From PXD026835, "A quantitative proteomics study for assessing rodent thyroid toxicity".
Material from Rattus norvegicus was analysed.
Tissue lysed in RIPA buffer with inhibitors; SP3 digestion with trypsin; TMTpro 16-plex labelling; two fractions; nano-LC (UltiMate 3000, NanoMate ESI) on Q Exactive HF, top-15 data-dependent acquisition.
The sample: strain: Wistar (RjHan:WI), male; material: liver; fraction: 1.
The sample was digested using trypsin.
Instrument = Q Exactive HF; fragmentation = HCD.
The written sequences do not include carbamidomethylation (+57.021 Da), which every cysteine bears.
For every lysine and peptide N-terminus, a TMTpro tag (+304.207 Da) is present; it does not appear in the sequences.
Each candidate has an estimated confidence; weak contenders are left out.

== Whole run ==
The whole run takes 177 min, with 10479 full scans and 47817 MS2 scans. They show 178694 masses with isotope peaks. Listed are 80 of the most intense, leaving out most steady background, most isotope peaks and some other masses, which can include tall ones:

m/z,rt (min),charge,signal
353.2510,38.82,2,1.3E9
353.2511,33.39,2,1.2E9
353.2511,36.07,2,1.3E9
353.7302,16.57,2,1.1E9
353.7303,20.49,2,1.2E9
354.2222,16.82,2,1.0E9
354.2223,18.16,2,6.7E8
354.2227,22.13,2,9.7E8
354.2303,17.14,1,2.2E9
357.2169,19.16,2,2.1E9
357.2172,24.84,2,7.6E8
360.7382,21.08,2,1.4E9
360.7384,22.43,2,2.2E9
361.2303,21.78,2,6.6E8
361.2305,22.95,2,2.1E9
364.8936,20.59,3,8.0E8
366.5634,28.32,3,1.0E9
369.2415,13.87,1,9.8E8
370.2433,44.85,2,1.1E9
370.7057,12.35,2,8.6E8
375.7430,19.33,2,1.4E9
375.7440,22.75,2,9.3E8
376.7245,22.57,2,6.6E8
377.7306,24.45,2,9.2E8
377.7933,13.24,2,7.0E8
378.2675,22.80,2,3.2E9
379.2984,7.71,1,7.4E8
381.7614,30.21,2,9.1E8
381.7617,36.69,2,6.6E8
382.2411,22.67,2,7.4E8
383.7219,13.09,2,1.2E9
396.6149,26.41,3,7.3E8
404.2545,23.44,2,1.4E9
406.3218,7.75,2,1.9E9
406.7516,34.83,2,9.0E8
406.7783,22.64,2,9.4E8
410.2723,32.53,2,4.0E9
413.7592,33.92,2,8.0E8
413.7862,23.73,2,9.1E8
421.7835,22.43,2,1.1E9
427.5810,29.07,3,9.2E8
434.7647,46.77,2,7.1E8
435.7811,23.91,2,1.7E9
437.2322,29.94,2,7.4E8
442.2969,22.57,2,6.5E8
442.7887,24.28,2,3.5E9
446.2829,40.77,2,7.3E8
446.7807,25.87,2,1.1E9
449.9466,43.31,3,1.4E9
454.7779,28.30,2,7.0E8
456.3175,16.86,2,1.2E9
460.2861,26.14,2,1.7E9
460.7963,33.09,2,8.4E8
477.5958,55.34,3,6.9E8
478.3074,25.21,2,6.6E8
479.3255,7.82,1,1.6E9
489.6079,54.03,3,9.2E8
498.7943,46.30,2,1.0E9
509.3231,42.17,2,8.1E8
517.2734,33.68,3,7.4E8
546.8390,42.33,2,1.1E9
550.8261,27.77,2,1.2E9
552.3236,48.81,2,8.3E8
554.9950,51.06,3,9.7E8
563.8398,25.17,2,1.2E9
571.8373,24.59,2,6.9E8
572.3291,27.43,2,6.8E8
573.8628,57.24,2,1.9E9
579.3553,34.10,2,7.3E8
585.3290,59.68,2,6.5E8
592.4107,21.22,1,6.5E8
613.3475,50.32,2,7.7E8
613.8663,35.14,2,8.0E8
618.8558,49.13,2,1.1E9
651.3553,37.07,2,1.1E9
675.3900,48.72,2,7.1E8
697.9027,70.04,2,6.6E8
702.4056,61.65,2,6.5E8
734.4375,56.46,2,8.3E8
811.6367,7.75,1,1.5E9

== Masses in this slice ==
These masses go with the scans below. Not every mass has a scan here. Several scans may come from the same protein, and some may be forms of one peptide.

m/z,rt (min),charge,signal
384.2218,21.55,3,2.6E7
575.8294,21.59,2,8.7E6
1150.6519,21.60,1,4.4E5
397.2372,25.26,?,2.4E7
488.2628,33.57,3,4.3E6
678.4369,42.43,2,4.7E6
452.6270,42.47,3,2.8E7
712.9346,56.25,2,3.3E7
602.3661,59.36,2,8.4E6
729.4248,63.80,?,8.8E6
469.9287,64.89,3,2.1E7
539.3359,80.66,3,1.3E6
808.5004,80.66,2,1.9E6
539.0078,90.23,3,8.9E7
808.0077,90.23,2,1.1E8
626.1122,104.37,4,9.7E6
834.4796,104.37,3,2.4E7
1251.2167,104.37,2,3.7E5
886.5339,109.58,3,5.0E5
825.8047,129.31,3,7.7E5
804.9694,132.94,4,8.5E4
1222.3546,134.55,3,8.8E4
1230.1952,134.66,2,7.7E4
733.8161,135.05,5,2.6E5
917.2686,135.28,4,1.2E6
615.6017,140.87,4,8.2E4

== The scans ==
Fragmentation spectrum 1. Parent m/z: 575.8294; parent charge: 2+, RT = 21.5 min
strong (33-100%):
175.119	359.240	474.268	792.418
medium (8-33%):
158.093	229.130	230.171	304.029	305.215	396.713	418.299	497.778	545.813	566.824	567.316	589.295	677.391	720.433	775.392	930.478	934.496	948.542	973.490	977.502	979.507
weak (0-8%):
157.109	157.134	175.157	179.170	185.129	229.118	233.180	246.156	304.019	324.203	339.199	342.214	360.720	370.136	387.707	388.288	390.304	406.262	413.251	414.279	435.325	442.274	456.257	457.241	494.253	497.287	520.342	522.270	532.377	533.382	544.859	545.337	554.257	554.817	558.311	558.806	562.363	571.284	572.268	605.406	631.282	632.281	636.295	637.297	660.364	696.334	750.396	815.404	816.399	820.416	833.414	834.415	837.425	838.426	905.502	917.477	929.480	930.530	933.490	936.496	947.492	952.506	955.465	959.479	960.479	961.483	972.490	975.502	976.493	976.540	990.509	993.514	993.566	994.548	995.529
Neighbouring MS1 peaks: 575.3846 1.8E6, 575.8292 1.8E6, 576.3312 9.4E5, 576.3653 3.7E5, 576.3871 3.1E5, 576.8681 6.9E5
Ions assigned:
175.119  y1 +R
246.156  y2 +A
359.240  y3 +L
474.268  y4 +D
589.295  y5 +D
406.262  b1 +T
562.363  b2 +R
677.391  b3 +D
792.418  b4 +D
396.713  b4^2
905.502  b5 +L
976.540  b6 +A
157.109  y1-18
158.093  y1-17
229.130  y2-17
342.214  y3-17
456.257  y4-18
457.241  y4-17
571.284  y5-18
572.268  y5-17
545.337  b2-17
660.364  b3-17
775.392  b4-17
387.707  b4-18^2
948.542  a6
566.824  precursor-18^2
567.316  precursor-17^2
157.134  int LA-28
185.129  int LA
229.118  int DL
305.215  tag ion
Ranking:
1. TRDDLAR (confidence 0.99)

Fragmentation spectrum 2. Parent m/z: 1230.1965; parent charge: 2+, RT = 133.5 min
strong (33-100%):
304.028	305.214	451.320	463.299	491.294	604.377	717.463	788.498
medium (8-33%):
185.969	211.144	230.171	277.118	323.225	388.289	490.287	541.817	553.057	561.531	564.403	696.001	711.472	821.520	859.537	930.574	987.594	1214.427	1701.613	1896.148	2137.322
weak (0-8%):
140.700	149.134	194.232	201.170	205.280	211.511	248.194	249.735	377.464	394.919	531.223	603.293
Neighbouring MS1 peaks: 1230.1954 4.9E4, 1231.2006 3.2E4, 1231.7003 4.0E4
Ions assigned:
451.320  y1 +K
564.403  y2 +L
711.472  y3 +F
491.294  b1 +W
604.377  b2 +L
717.463  b3 +L
788.498  b4 +A
859.537  b5 +A
930.574  b6 +A
987.594  b7 +G
821.520  y4-18
463.299  a1
277.118  int EF
305.214  tag ion
Ranking:
1. WLLAAAGVEFEEQFLK (confidence 0.99)

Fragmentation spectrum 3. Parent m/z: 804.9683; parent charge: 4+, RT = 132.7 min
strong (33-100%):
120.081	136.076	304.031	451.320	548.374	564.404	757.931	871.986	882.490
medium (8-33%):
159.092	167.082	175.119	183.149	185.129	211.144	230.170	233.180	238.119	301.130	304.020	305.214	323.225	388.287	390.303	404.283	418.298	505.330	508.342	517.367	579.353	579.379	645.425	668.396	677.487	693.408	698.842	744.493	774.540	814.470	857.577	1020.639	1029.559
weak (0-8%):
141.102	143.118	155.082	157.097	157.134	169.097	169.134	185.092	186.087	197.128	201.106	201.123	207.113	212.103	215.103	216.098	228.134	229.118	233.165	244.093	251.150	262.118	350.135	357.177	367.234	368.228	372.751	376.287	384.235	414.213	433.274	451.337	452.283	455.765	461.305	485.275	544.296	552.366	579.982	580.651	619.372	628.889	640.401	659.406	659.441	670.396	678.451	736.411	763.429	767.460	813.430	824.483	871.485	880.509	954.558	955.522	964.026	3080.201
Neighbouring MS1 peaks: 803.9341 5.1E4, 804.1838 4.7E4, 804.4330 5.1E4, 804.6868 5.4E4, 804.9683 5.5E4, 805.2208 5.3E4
Ions assigned:
451.320  y1 +K
564.404  y2 +L
677.487  y3 +L
774.540  y4 +P
461.305  y5^2 +F
418.298  b1 +L
517.367  b2 +V
645.425  b3 +Q
744.493  b4 +V
857.577  b5 +L
1020.639  b6 +Y
579.353  b7^2 +H
628.889  b8^2 +V
693.408  b9^2 +E
757.931  b10^2 +E
814.470  b11^2 +L
871.986  b12^2 +D
964.026  b14^2 +PS
955.522  b14-17^2
390.303  a1
157.097  int PS-28
157.134  int AL-28
167.082  int PS-18
183.149  int PL-28
185.092  int PS
185.129  int AL
186.087  int AN
201.123  int VE-28
211.144  int PL
228.134  int VQ
229.118  int VE
262.118  int NF
301.130  int YH
414.213  int LYH
120.081  imm F
136.076  imm Y
305.214  tag ion
Ranking:
1. LVQVLYHVEELDPSALANFPLLK (confidence 0.99)

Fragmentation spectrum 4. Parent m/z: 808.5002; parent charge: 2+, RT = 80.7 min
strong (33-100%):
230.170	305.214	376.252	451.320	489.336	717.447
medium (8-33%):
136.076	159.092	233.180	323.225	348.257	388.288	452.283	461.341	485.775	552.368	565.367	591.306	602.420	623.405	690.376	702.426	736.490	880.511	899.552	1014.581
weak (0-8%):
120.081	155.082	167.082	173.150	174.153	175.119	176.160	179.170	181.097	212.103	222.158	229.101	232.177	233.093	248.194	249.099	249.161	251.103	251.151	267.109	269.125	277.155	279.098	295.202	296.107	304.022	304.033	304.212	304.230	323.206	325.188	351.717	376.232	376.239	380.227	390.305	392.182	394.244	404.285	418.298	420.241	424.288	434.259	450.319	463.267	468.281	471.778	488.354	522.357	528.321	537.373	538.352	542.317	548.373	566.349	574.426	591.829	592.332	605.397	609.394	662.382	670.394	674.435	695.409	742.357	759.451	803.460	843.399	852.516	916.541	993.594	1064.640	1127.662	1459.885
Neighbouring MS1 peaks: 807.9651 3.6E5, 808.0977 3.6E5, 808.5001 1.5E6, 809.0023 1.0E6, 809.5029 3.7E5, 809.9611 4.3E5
Ions assigned:
451.320  y1 +K
552.368  y2 +T
623.405  y3 +A
736.490  y4 +I
899.552  y5 +Y
1014.581  y6 +N[Deamidated]
1127.662  y7 +L
376.252  b1 +A
489.336  b2 +I
602.420  b3 +L
717.447  b4 +N[Deamidated]
880.511  b5 +Y
993.594  b6 +I
1064.640  b7 +A
605.397  y3-18
348.257  a1
461.341  a2
574.426  a3
852.516  a5
249.161  int YI-28
251.103  int N[Deamidated]Y-28
277.155  int YI
279.098  int N[Deamidated]Y
392.182  int LN[Deamidated]Y
136.076  imm Y
305.214  tag ion
Ranking:
1. AILN[Deamidated]YIATK (confidence 0.99)

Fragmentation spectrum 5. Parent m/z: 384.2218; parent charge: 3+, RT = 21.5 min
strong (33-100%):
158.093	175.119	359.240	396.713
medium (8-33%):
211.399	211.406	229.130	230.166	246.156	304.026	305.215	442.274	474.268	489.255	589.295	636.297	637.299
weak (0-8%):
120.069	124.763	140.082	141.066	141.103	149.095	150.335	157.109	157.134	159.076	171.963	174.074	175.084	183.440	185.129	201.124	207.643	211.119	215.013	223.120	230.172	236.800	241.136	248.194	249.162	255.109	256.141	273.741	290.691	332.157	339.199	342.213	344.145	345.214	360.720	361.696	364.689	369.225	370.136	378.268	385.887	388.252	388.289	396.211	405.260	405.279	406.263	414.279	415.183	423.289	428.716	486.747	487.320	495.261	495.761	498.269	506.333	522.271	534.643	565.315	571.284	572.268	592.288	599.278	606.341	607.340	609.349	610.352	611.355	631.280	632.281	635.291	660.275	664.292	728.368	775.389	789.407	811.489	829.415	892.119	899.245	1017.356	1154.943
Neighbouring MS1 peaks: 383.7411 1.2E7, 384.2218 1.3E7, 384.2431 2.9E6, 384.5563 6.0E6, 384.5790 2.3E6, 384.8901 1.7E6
Same neutral mass as scan 1, at another charge and at about the same time. Shared peaks include that scan's b1, b4^2, y1, y2, y3, y4 and y5.
Ions assigned:
175.119  y1 +R
246.156  y2 +A
359.240  y3 +L
474.268  y4 +D
589.295  y5 +D
406.263  b1 +T
339.199  b3^2 +RD
396.713  b4^2 +D
157.109  y1-18
158.093  y1-17
229.130  y2-17
342.213  y3-17
571.284  y5-18
572.268  y5-17
728.368  y6-17
364.689  y6-17^2
775.389  b4-17
378.268  a1
157.134  int LA-28
185.129  int LA
344.145  int DDL
415.183  int DDLA
305.215  tag ion
Ranking:
1. TRDDLAR (confidence 0.99)

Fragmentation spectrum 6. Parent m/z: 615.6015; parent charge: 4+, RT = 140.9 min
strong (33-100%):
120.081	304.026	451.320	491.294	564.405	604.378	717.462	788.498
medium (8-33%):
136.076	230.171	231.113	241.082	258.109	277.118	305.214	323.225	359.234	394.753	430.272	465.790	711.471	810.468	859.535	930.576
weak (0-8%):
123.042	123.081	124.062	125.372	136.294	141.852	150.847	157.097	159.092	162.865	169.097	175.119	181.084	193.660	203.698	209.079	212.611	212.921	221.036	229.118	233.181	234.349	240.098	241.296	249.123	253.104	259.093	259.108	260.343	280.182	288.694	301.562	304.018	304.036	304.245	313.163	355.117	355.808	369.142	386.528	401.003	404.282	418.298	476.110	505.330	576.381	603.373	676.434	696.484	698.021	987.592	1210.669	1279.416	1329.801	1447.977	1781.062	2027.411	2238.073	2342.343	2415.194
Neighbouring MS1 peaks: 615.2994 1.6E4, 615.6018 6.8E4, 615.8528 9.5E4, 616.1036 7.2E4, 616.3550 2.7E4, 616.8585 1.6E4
The same neutral mass as scan 2, in a different charge state, but 7 min later. The peaks in common include scan 2's b3, b4, b5, b6, b7, y1, y2 and y3.
Ions assigned:
451.320  y1 +K
564.405  y2 +L
711.471  y3 +F
491.294  b1 +W
604.378  b2 +L
717.462  b3 +L
788.498  b4 +A
859.535  b5 +A
930.576  b6 +A
987.592  b7 +G
576.381  a2
157.097  int GV
229.118  int VE
240.098  int EQ-18
241.082  int EE-18
249.123  int EF-28
258.109  int EQ
259.093  int EE
259.108  int EF-18
277.118  int EF
120.081  imm F
159.092  imm W
305.214  tag ion
Ranking:
1. WLLAAAGVEFEEQFLK (confidence 0.99)

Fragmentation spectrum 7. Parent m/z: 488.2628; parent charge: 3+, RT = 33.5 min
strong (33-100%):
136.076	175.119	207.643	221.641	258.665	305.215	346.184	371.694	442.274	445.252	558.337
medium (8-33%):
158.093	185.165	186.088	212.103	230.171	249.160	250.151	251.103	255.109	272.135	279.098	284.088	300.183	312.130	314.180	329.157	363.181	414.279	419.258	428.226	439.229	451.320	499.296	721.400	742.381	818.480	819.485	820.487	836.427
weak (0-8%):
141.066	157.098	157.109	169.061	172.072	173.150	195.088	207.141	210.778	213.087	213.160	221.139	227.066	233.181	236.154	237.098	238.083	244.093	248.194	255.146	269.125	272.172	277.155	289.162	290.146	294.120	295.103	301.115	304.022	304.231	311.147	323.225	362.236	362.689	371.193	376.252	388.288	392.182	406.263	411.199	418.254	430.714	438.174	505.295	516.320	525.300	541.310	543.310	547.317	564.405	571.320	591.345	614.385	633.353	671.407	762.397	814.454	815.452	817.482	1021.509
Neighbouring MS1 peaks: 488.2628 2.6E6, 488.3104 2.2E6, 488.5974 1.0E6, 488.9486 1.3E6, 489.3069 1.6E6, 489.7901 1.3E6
Ions assigned:
175.119  y1 +R
289.162  y2 +N
346.184  y3 +G
445.252  y4 +V
558.337  y5 +L
721.400  y6 +Y
836.427  y7 +D
1021.509  y9 +GQ
442.274  b1 +H
221.641  b1^2
499.296  b2 +G
250.151  b2^2
314.180  b3^2 +Q
742.381  b4 +D
371.694  b4^2
157.109  y1-18
158.093  y1-17
272.135  y2-17
329.157  y3-17
428.226  y4-17
541.310  y5-17
362.689  b4-18^2
363.181  b4-17^2
414.279  a1
157.098  int VG
172.072  int GN
185.165  int LV-28
186.088  int GQ
213.160  int LV
244.093  int QD
249.160  int YL-28
251.103  int DY-28
277.155  int YL
279.098  int DY
301.115  int GQD
392.182  int DYL
136.076  imm Y
305.215  tag ion
Ranking:
1. HGQDYLVGNR (confidence 0.99)

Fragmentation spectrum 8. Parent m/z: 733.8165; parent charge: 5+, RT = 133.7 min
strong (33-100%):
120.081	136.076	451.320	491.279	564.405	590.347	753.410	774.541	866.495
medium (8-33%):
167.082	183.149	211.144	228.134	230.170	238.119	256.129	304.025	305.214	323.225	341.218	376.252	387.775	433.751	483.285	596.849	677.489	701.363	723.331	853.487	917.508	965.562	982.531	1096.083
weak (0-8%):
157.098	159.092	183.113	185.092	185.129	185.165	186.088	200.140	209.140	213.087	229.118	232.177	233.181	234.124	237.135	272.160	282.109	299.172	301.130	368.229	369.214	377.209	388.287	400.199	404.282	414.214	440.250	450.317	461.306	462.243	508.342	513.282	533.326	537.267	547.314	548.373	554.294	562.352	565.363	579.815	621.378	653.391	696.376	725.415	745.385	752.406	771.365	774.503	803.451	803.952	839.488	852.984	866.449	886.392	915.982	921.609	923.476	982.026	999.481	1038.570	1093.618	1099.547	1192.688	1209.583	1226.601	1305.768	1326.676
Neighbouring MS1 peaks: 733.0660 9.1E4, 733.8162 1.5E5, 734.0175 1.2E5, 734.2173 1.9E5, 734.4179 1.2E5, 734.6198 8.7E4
Against scan 3, this peptide measures about 448.20 Da heavier. Shared peaks include scan 3's y1, y2, y3, y4 and y5^2. Moved by the same mass: that scan's b1 to 866.495 (b5 here), b2 to 965.562 (b6 here), b3 to 1093.618 (b7 here), b4 to 1192.688 (b8 here), b5 to 1305.768 (b9 here).
Ions assigned:
451.320  y1 +K
564.405  y2 +L
677.489  y3 +L
774.541  y4 +P
387.775  y4^2
921.609  y5 +F
461.306  y5^2
376.252  b1 +A
491.279  b2 +D
590.347  b3 +V
753.410  b4 +Y
866.495  b5 +L
965.562  b6 +V
1093.618  b7 +Q
1192.688  b8 +V
1305.768  b9 +L
803.451  b11^2 +YH
852.984  b12^2 +V
917.508  b13^2 +E
982.026  b14^2 +E
1038.570  b15^2 +L
1096.083  b16^2 +D
562.352  a3
725.415  a4
157.098  int PS-28
167.082  int PS-18
183.149  int PL-28
185.092  int PS
185.129  int AL
186.088  int AN
200.140  int VQ-28
209.140  int HV-28
211.144  int PL
213.087  int DP
228.134  int VQ
229.118  int VE
237.135  int HV
238.119  int PSA-18
256.129  int PSA
272.160  int SAL
299.172  int LAN
301.130  int YH
341.218  int LVQ
369.214  int PSAL
400.199  int YHV
414.214  int LYH
440.250  int PSALA
513.282  int VLYH
554.294  int PSALAN
120.081  imm F
136.076  imm Y
305.214  tag ion
803.952  b11^2 iso1
853.487  b12^2 iso1
982.531  b14^2 iso1
Ranking:
1. ADVYLVQVLYHVEELDPSALANFPLLK (confidence 0.99)

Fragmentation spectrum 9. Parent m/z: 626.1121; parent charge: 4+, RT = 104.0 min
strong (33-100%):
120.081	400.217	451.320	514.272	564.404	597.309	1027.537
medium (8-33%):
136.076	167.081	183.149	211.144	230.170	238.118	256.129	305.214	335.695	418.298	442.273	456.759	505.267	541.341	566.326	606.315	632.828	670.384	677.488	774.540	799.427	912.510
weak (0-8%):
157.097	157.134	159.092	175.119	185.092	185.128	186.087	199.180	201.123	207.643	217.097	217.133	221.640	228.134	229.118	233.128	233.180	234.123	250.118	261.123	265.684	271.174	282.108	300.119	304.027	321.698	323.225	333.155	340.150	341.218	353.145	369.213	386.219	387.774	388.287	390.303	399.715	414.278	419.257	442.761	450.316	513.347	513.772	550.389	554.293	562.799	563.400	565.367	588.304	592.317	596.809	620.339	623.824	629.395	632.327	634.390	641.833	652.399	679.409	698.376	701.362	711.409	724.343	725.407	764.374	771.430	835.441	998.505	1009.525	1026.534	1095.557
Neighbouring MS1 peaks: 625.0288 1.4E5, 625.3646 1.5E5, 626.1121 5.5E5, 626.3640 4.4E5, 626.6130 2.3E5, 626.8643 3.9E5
Against scan 3, this peptide measures about 715.42 Da lighter. Recurring here: scan 3's y1, y2, y3 and y4. Shifted by that mass, divided by the ion's charge: scan 3's b7^2 to 221.640 (b1^2 here), b8^2 to 271.174 (b2^2 here), b9^2 to 335.695 (b3^2 here), b10^2 to 400.217 (b4^2 here), b11^2 to 456.759 (b5^2 here).
Ions assigned:
451.320  y1 +K
564.404  y2 +L
677.488  y3 +L
774.540  y4 +P
387.774  y4^2
442.273  b1 +H
221.640  b1^2
541.341  b2 +V
271.174  b2^2
670.384  b3 +E
335.695  b3^2
799.427  b4 +E
400.217  b4^2
912.510  b5 +L
456.759  b5^2
1027.537  b6 +D
514.272  b6^2
562.799  b7^2 +P
606.315  b8^2 +S
641.833  b9^2 +A
698.376  b10^2 +L
1009.525  b6-18
505.267  b6-18^2
597.309  b8-18^2
632.828  b9-18^2
414.278  a1
513.347  a2
771.430  a4
157.097  int PS-28
157.134  int AL-28
167.081  int PS-18
183.149  int PL-28
185.092  int PS
185.128  int AL
186.087  int AN
201.123  int VE-28
211.144  int PL
229.118  int VE
238.118  int PSA-18
256.129  int PSA
282.108  int DPS-18
300.119  int DPS
333.155  int ANF
369.213  int PSAL
554.293  int PSALAN
120.081  imm F
305.214  tag ion
Ranking:
1. HVEELDPSALANFPLLK (confidence 0.99)

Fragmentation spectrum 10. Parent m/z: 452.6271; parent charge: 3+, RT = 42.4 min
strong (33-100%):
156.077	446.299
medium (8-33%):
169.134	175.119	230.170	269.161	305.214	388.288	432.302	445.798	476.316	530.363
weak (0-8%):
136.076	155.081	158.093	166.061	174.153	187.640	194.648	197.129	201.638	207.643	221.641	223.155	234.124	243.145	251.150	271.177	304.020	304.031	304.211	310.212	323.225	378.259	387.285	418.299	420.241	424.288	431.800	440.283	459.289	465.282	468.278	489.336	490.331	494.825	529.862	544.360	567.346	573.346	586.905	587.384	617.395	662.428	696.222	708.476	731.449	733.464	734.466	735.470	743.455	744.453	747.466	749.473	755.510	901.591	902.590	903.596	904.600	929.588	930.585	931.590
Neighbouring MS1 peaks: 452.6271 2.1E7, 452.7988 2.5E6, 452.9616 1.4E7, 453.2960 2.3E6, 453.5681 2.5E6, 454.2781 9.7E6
Ions assigned:
156.077  y1 +H
269.161  y2 +L
465.282  y4 +PV
459.289  b2 +PG
446.299  b3^2 +K
494.825  b4^2 +P
544.360  b5^2 +V
251.150  y2-18
169.134  int PV-28
197.129  int PV
310.212  int PVL
490.331  int GK
530.363  int KP
587.384  int GKP
305.214  tag ion
Ranking:
1. PGKPVLH (confidence 0.95)

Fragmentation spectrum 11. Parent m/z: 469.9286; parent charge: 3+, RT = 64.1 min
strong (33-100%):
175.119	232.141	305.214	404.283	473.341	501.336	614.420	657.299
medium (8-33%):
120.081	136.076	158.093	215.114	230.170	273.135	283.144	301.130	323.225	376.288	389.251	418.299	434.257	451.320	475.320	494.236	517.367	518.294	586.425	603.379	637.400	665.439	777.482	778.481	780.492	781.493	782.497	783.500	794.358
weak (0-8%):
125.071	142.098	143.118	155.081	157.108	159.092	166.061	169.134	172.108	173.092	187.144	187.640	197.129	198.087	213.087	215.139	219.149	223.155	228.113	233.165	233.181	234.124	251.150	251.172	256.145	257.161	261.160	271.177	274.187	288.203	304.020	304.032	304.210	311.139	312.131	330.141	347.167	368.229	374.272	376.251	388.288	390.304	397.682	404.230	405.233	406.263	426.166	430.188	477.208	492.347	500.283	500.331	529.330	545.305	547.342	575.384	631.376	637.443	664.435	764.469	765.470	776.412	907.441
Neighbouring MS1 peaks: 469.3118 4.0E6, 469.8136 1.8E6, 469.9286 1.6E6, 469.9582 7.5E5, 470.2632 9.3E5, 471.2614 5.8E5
Ions assigned:
175.119  y1 +R
232.141  y2 +G
347.167  y3 +D
494.236  y4 +F
657.299  y5 +Y
794.358  y6 +H
397.682  y6^2
907.441  y7 +L
501.336  b2 +PV
614.420  b3 +L
157.108  y1-18
158.093  y1-17
215.114  y2-17
330.141  y3-17
477.208  y4-17
374.272  a1
473.341  a2
586.425  a3
223.155  int LH-28
251.150  int LH
273.135  int HY-28
283.144  int YF-28
301.130  int HY
311.139  int YF
426.166  int YFD
120.081  imm F
136.076  imm Y
305.214  tag ion
Ranking:
1. PVLHYFDGR (confidence 0.99)

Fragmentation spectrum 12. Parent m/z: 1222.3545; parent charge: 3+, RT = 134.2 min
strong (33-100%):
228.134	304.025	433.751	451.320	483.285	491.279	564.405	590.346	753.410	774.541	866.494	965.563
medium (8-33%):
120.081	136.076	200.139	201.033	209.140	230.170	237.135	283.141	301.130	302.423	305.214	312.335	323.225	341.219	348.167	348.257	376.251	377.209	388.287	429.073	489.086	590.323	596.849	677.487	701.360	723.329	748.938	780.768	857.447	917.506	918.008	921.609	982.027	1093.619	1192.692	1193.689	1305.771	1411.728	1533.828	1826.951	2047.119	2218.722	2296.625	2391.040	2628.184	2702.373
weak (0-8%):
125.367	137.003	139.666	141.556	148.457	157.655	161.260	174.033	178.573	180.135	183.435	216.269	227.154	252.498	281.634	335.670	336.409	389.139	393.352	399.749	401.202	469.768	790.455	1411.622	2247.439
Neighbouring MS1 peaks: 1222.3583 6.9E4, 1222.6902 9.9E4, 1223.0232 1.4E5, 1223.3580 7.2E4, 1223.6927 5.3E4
The same neutral mass as scan 8, in a different charge state. Shared peaks include that scan's b9, b13^2, b14^2, y1, y2, y3, y4 and y5.
Ions assigned:
451.320  y1 +K
564.405  y2 +L
677.487  y3 +L
774.541  y4 +P
921.609  y5 +F
376.251  b1 +A
491.279  b2 +D
590.346  b3 +V
753.410  b4 +Y
866.494  b5 +L
965.563  b6 +V
1093.619  b7 +Q
1192.692  b8 +V
1305.771  b9 +L
917.506  b13^2
982.027  b14^2 +E
348.257  a1
200.139  int VQ-28
209.140  int HV-28
228.134  int VQ
237.135  int HV
301.130  int YH
341.219  int LVQ
120.081  imm F
136.076  imm Y
305.214  tag ion
918.008  b13^2 iso1
Ranking:
1. ADVYLVQVLYHVEELDPSALANFPLLK (confidence 0.99)

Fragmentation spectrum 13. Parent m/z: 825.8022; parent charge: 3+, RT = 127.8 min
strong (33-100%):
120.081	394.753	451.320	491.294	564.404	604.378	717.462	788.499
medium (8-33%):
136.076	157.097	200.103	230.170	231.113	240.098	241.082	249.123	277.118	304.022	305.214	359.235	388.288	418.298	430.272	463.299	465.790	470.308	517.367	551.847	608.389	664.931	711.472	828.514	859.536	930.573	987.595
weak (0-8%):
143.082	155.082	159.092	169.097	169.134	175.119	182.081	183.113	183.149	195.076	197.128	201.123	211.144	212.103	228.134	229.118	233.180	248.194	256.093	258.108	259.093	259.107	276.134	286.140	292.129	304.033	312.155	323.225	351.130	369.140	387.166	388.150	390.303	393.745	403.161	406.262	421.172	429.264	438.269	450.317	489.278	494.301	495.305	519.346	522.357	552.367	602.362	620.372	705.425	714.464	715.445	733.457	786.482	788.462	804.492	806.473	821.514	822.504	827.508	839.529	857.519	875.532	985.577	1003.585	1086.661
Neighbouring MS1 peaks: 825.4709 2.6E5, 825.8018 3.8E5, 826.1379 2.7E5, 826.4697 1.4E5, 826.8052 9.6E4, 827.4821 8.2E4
Ions assigned: -
Ranking: none found

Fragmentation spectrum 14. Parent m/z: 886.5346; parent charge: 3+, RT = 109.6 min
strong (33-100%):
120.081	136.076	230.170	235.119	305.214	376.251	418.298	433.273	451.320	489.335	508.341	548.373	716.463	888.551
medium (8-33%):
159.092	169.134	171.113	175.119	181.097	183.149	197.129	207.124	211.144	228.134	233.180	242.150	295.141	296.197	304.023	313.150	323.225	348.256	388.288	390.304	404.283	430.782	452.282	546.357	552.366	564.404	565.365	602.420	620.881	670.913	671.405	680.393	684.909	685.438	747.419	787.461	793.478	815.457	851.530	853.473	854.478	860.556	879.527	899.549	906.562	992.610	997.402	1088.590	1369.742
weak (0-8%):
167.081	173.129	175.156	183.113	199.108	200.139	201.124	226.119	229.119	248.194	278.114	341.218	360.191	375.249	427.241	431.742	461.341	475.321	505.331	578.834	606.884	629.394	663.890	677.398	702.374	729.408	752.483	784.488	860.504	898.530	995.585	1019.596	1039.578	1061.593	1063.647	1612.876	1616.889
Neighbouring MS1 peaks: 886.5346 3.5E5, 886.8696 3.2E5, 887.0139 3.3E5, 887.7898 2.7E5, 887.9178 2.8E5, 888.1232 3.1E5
Against scan 4, this peptide measures about 1041.60 Da heavier. Shared peaks include that scan's b1, b2, b3 and y1.
Ions assigned:
451.320  y1 +K
508.341  y2 +G
671.405  y3 +Y
784.488  y4 +L
898.530  y5 +N
1061.593  y6 +Y
376.251  b1 +A
489.335  b2 +I
602.420  b3 +L
716.463  b4 +N
879.527  b5 +Y
992.610  b6 +I
1063.647  b7 +A
348.256  a1
461.341  a2
851.530  a5
341.218  int ILN
136.076  imm Y
305.214  tag ion
Ranking:
1. AILNYIATKYNLYGK (confidence 0.99)
Looks chimeric with: VAAQAVEDVLNIAR, 2+, precursor 887.01. Ions: y1 175.119, b2 475.321, b3 546.357, y6 685.438, b8 1088.590, y13 1369.742

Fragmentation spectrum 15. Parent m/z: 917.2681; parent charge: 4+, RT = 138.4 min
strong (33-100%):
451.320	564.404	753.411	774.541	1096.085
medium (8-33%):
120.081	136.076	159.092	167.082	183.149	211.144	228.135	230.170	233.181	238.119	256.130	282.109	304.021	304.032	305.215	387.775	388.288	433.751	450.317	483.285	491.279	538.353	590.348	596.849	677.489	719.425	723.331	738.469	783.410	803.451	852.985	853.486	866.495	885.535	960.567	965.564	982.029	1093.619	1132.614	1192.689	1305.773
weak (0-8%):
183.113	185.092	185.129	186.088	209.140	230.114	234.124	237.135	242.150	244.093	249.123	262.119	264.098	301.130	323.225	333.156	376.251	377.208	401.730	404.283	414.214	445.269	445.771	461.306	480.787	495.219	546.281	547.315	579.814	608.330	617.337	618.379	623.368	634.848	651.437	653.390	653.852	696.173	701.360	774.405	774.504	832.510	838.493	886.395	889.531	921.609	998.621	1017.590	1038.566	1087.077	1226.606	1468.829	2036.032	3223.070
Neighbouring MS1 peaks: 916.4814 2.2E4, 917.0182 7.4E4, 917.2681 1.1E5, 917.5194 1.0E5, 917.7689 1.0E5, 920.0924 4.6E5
Ions assigned:
451.320  y1 +K
564.404  y2 +L
677.489  y3 +L
774.541  y4 +P
387.775  y4^2
921.609  y5 +F
461.306  y5^2
376.251  b1 +A
491.279  b2 +D
590.348  b3 +V
753.411  b4 +Y
866.495  b5 +L
965.564  b6 +V
1093.619  b7 +Q
1192.689  b8 +V
1305.773  b9 +L
1468.829  b10 +Y
803.451  b11^2 +H
852.985  b12^2 +V
982.029  b14^2 +EE
1038.566  b15^2 +L
1096.085  b16^2 +D
1087.077  b16-18^2
167.082  int PS-18
183.149  int PL-28
185.092  int PS
185.129  int AL
186.088  int AN
209.140  int HV-28
211.144  int PL
228.135  int VQ
234.124  int NF-28
237.135  int HV
238.119  int PSA-18
256.130  int PSA
262.119  int NF
301.130  int YH
333.156  int ANF
414.214  int LYH
495.219  int HVEE
120.081  imm F
136.076  imm Y
305.215  tag ion
853.486  b12^2 iso1
Ranking:
1. ADVYLVQVLYHVEELDPSALANFPLLK at M+1 (confidence 0.95)

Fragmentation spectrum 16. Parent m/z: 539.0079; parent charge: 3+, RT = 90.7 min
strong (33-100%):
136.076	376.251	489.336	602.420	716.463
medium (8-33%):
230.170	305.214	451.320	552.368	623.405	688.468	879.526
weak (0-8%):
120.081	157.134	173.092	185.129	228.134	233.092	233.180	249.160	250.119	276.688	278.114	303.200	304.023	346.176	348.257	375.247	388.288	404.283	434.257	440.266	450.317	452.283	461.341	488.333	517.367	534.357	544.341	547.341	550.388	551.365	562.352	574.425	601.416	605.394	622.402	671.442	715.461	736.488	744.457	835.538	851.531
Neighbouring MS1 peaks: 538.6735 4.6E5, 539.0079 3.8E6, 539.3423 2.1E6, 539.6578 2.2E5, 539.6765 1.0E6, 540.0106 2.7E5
Against scan 4, this peptide measures about 0.98 Da lighter. Recurring here: that scan's b1, b2, b3, y1, y2, y3 and y4. Moved by the same mass: that scan's b4 to 716.463, b5 to 879.526.
Ions assigned:
451.320  y1 +K
552.368  y2 +T
276.688  y2^2
623.405  y3 +A
736.488  y4 +I
376.251  b1 +A
489.336  b2 +I
602.420  b3 +L
716.463  b4 +N
879.526  b5 +Y
534.357  y2-18
605.394  y3-18
303.200  y3-18^2
348.257  a1
461.341  a2
574.425  a3
688.468  a4
851.531  a5
157.134  int IA-28
173.092  int AT
185.129  int IA
228.134  int LN
250.119  int NY-28
278.114  int NY
136.076  imm Y
305.214  tag ion
Ranking:
1. AILNYIATK (confidence 0.99)

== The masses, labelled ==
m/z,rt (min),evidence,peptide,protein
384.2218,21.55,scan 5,TRDDLAR,Gsta3 (or a close relative)
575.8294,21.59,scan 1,TRDDLAR,Gsta3 (or a close relative)
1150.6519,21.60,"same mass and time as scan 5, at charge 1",TRDDLAR,Gsta3 (or a close relative)
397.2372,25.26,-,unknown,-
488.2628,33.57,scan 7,HGQDYLVGNR,Gsta3 (or a close relative)
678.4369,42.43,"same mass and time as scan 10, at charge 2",PGKPVLH,Gsta3 (or a close relative)
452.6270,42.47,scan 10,PGKPVLH,Gsta3 (or a close relative)
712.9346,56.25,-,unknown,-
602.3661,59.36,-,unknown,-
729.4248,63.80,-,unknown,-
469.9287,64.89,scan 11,PVLHYFDGR,Gsta3 (or a close relative)
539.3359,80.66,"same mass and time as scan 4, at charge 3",AILN[Deamidated]YIATK,Gsta3 (or a close relative)
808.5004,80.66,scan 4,AILN[Deamidated]YIATK,Gsta3 (or a close relative)
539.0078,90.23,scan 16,AILNYIATK,Gsta3 (or a close relative)
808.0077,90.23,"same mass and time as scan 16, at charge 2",AILNYIATK,Gsta3 (or a close relative)
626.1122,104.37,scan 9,HVEELDPSALANFPLLK,Gsta3
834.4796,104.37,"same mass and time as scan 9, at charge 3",HVEELDPSALANFPLLK,Gsta3
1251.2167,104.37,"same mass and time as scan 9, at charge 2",HVEELDPSALANFPLLK,Gsta3
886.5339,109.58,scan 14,AILNYIATKYNLYGK,Gsta3 (or a close relative)
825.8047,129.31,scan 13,unknown,-
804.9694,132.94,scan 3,LVQVLYHVEELDPSALANFPLLK,Gsta3
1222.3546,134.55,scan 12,ADVYLVQVLYHVEELDPSALANFPLLK,Gsta3
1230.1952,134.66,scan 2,WLLAAAGVEFEEQFLK,Gsta3
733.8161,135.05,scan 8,ADVYLVQVLYHVEELDPSALANFPLLK,Gsta3
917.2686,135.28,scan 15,ADVYLVQVLYHVEELDPSALANFPLLK at M+1,Gsta3
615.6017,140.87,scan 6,WLLAAAGVEFEEQFLK,Gsta3

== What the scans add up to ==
- Scans 1, 2, 3, 4, 5, 6, 7, 8, 9, 10, 11, 12, 14, 15 and 16: 10 peptides of Glutathione S-transferase alpha-3 (Gsta3, P04904). These scans cover residues 2-13, 21-43, 70-84, 143-152 and 156-182 of its 221 residues. 6 of the peptides could also come from a close relative.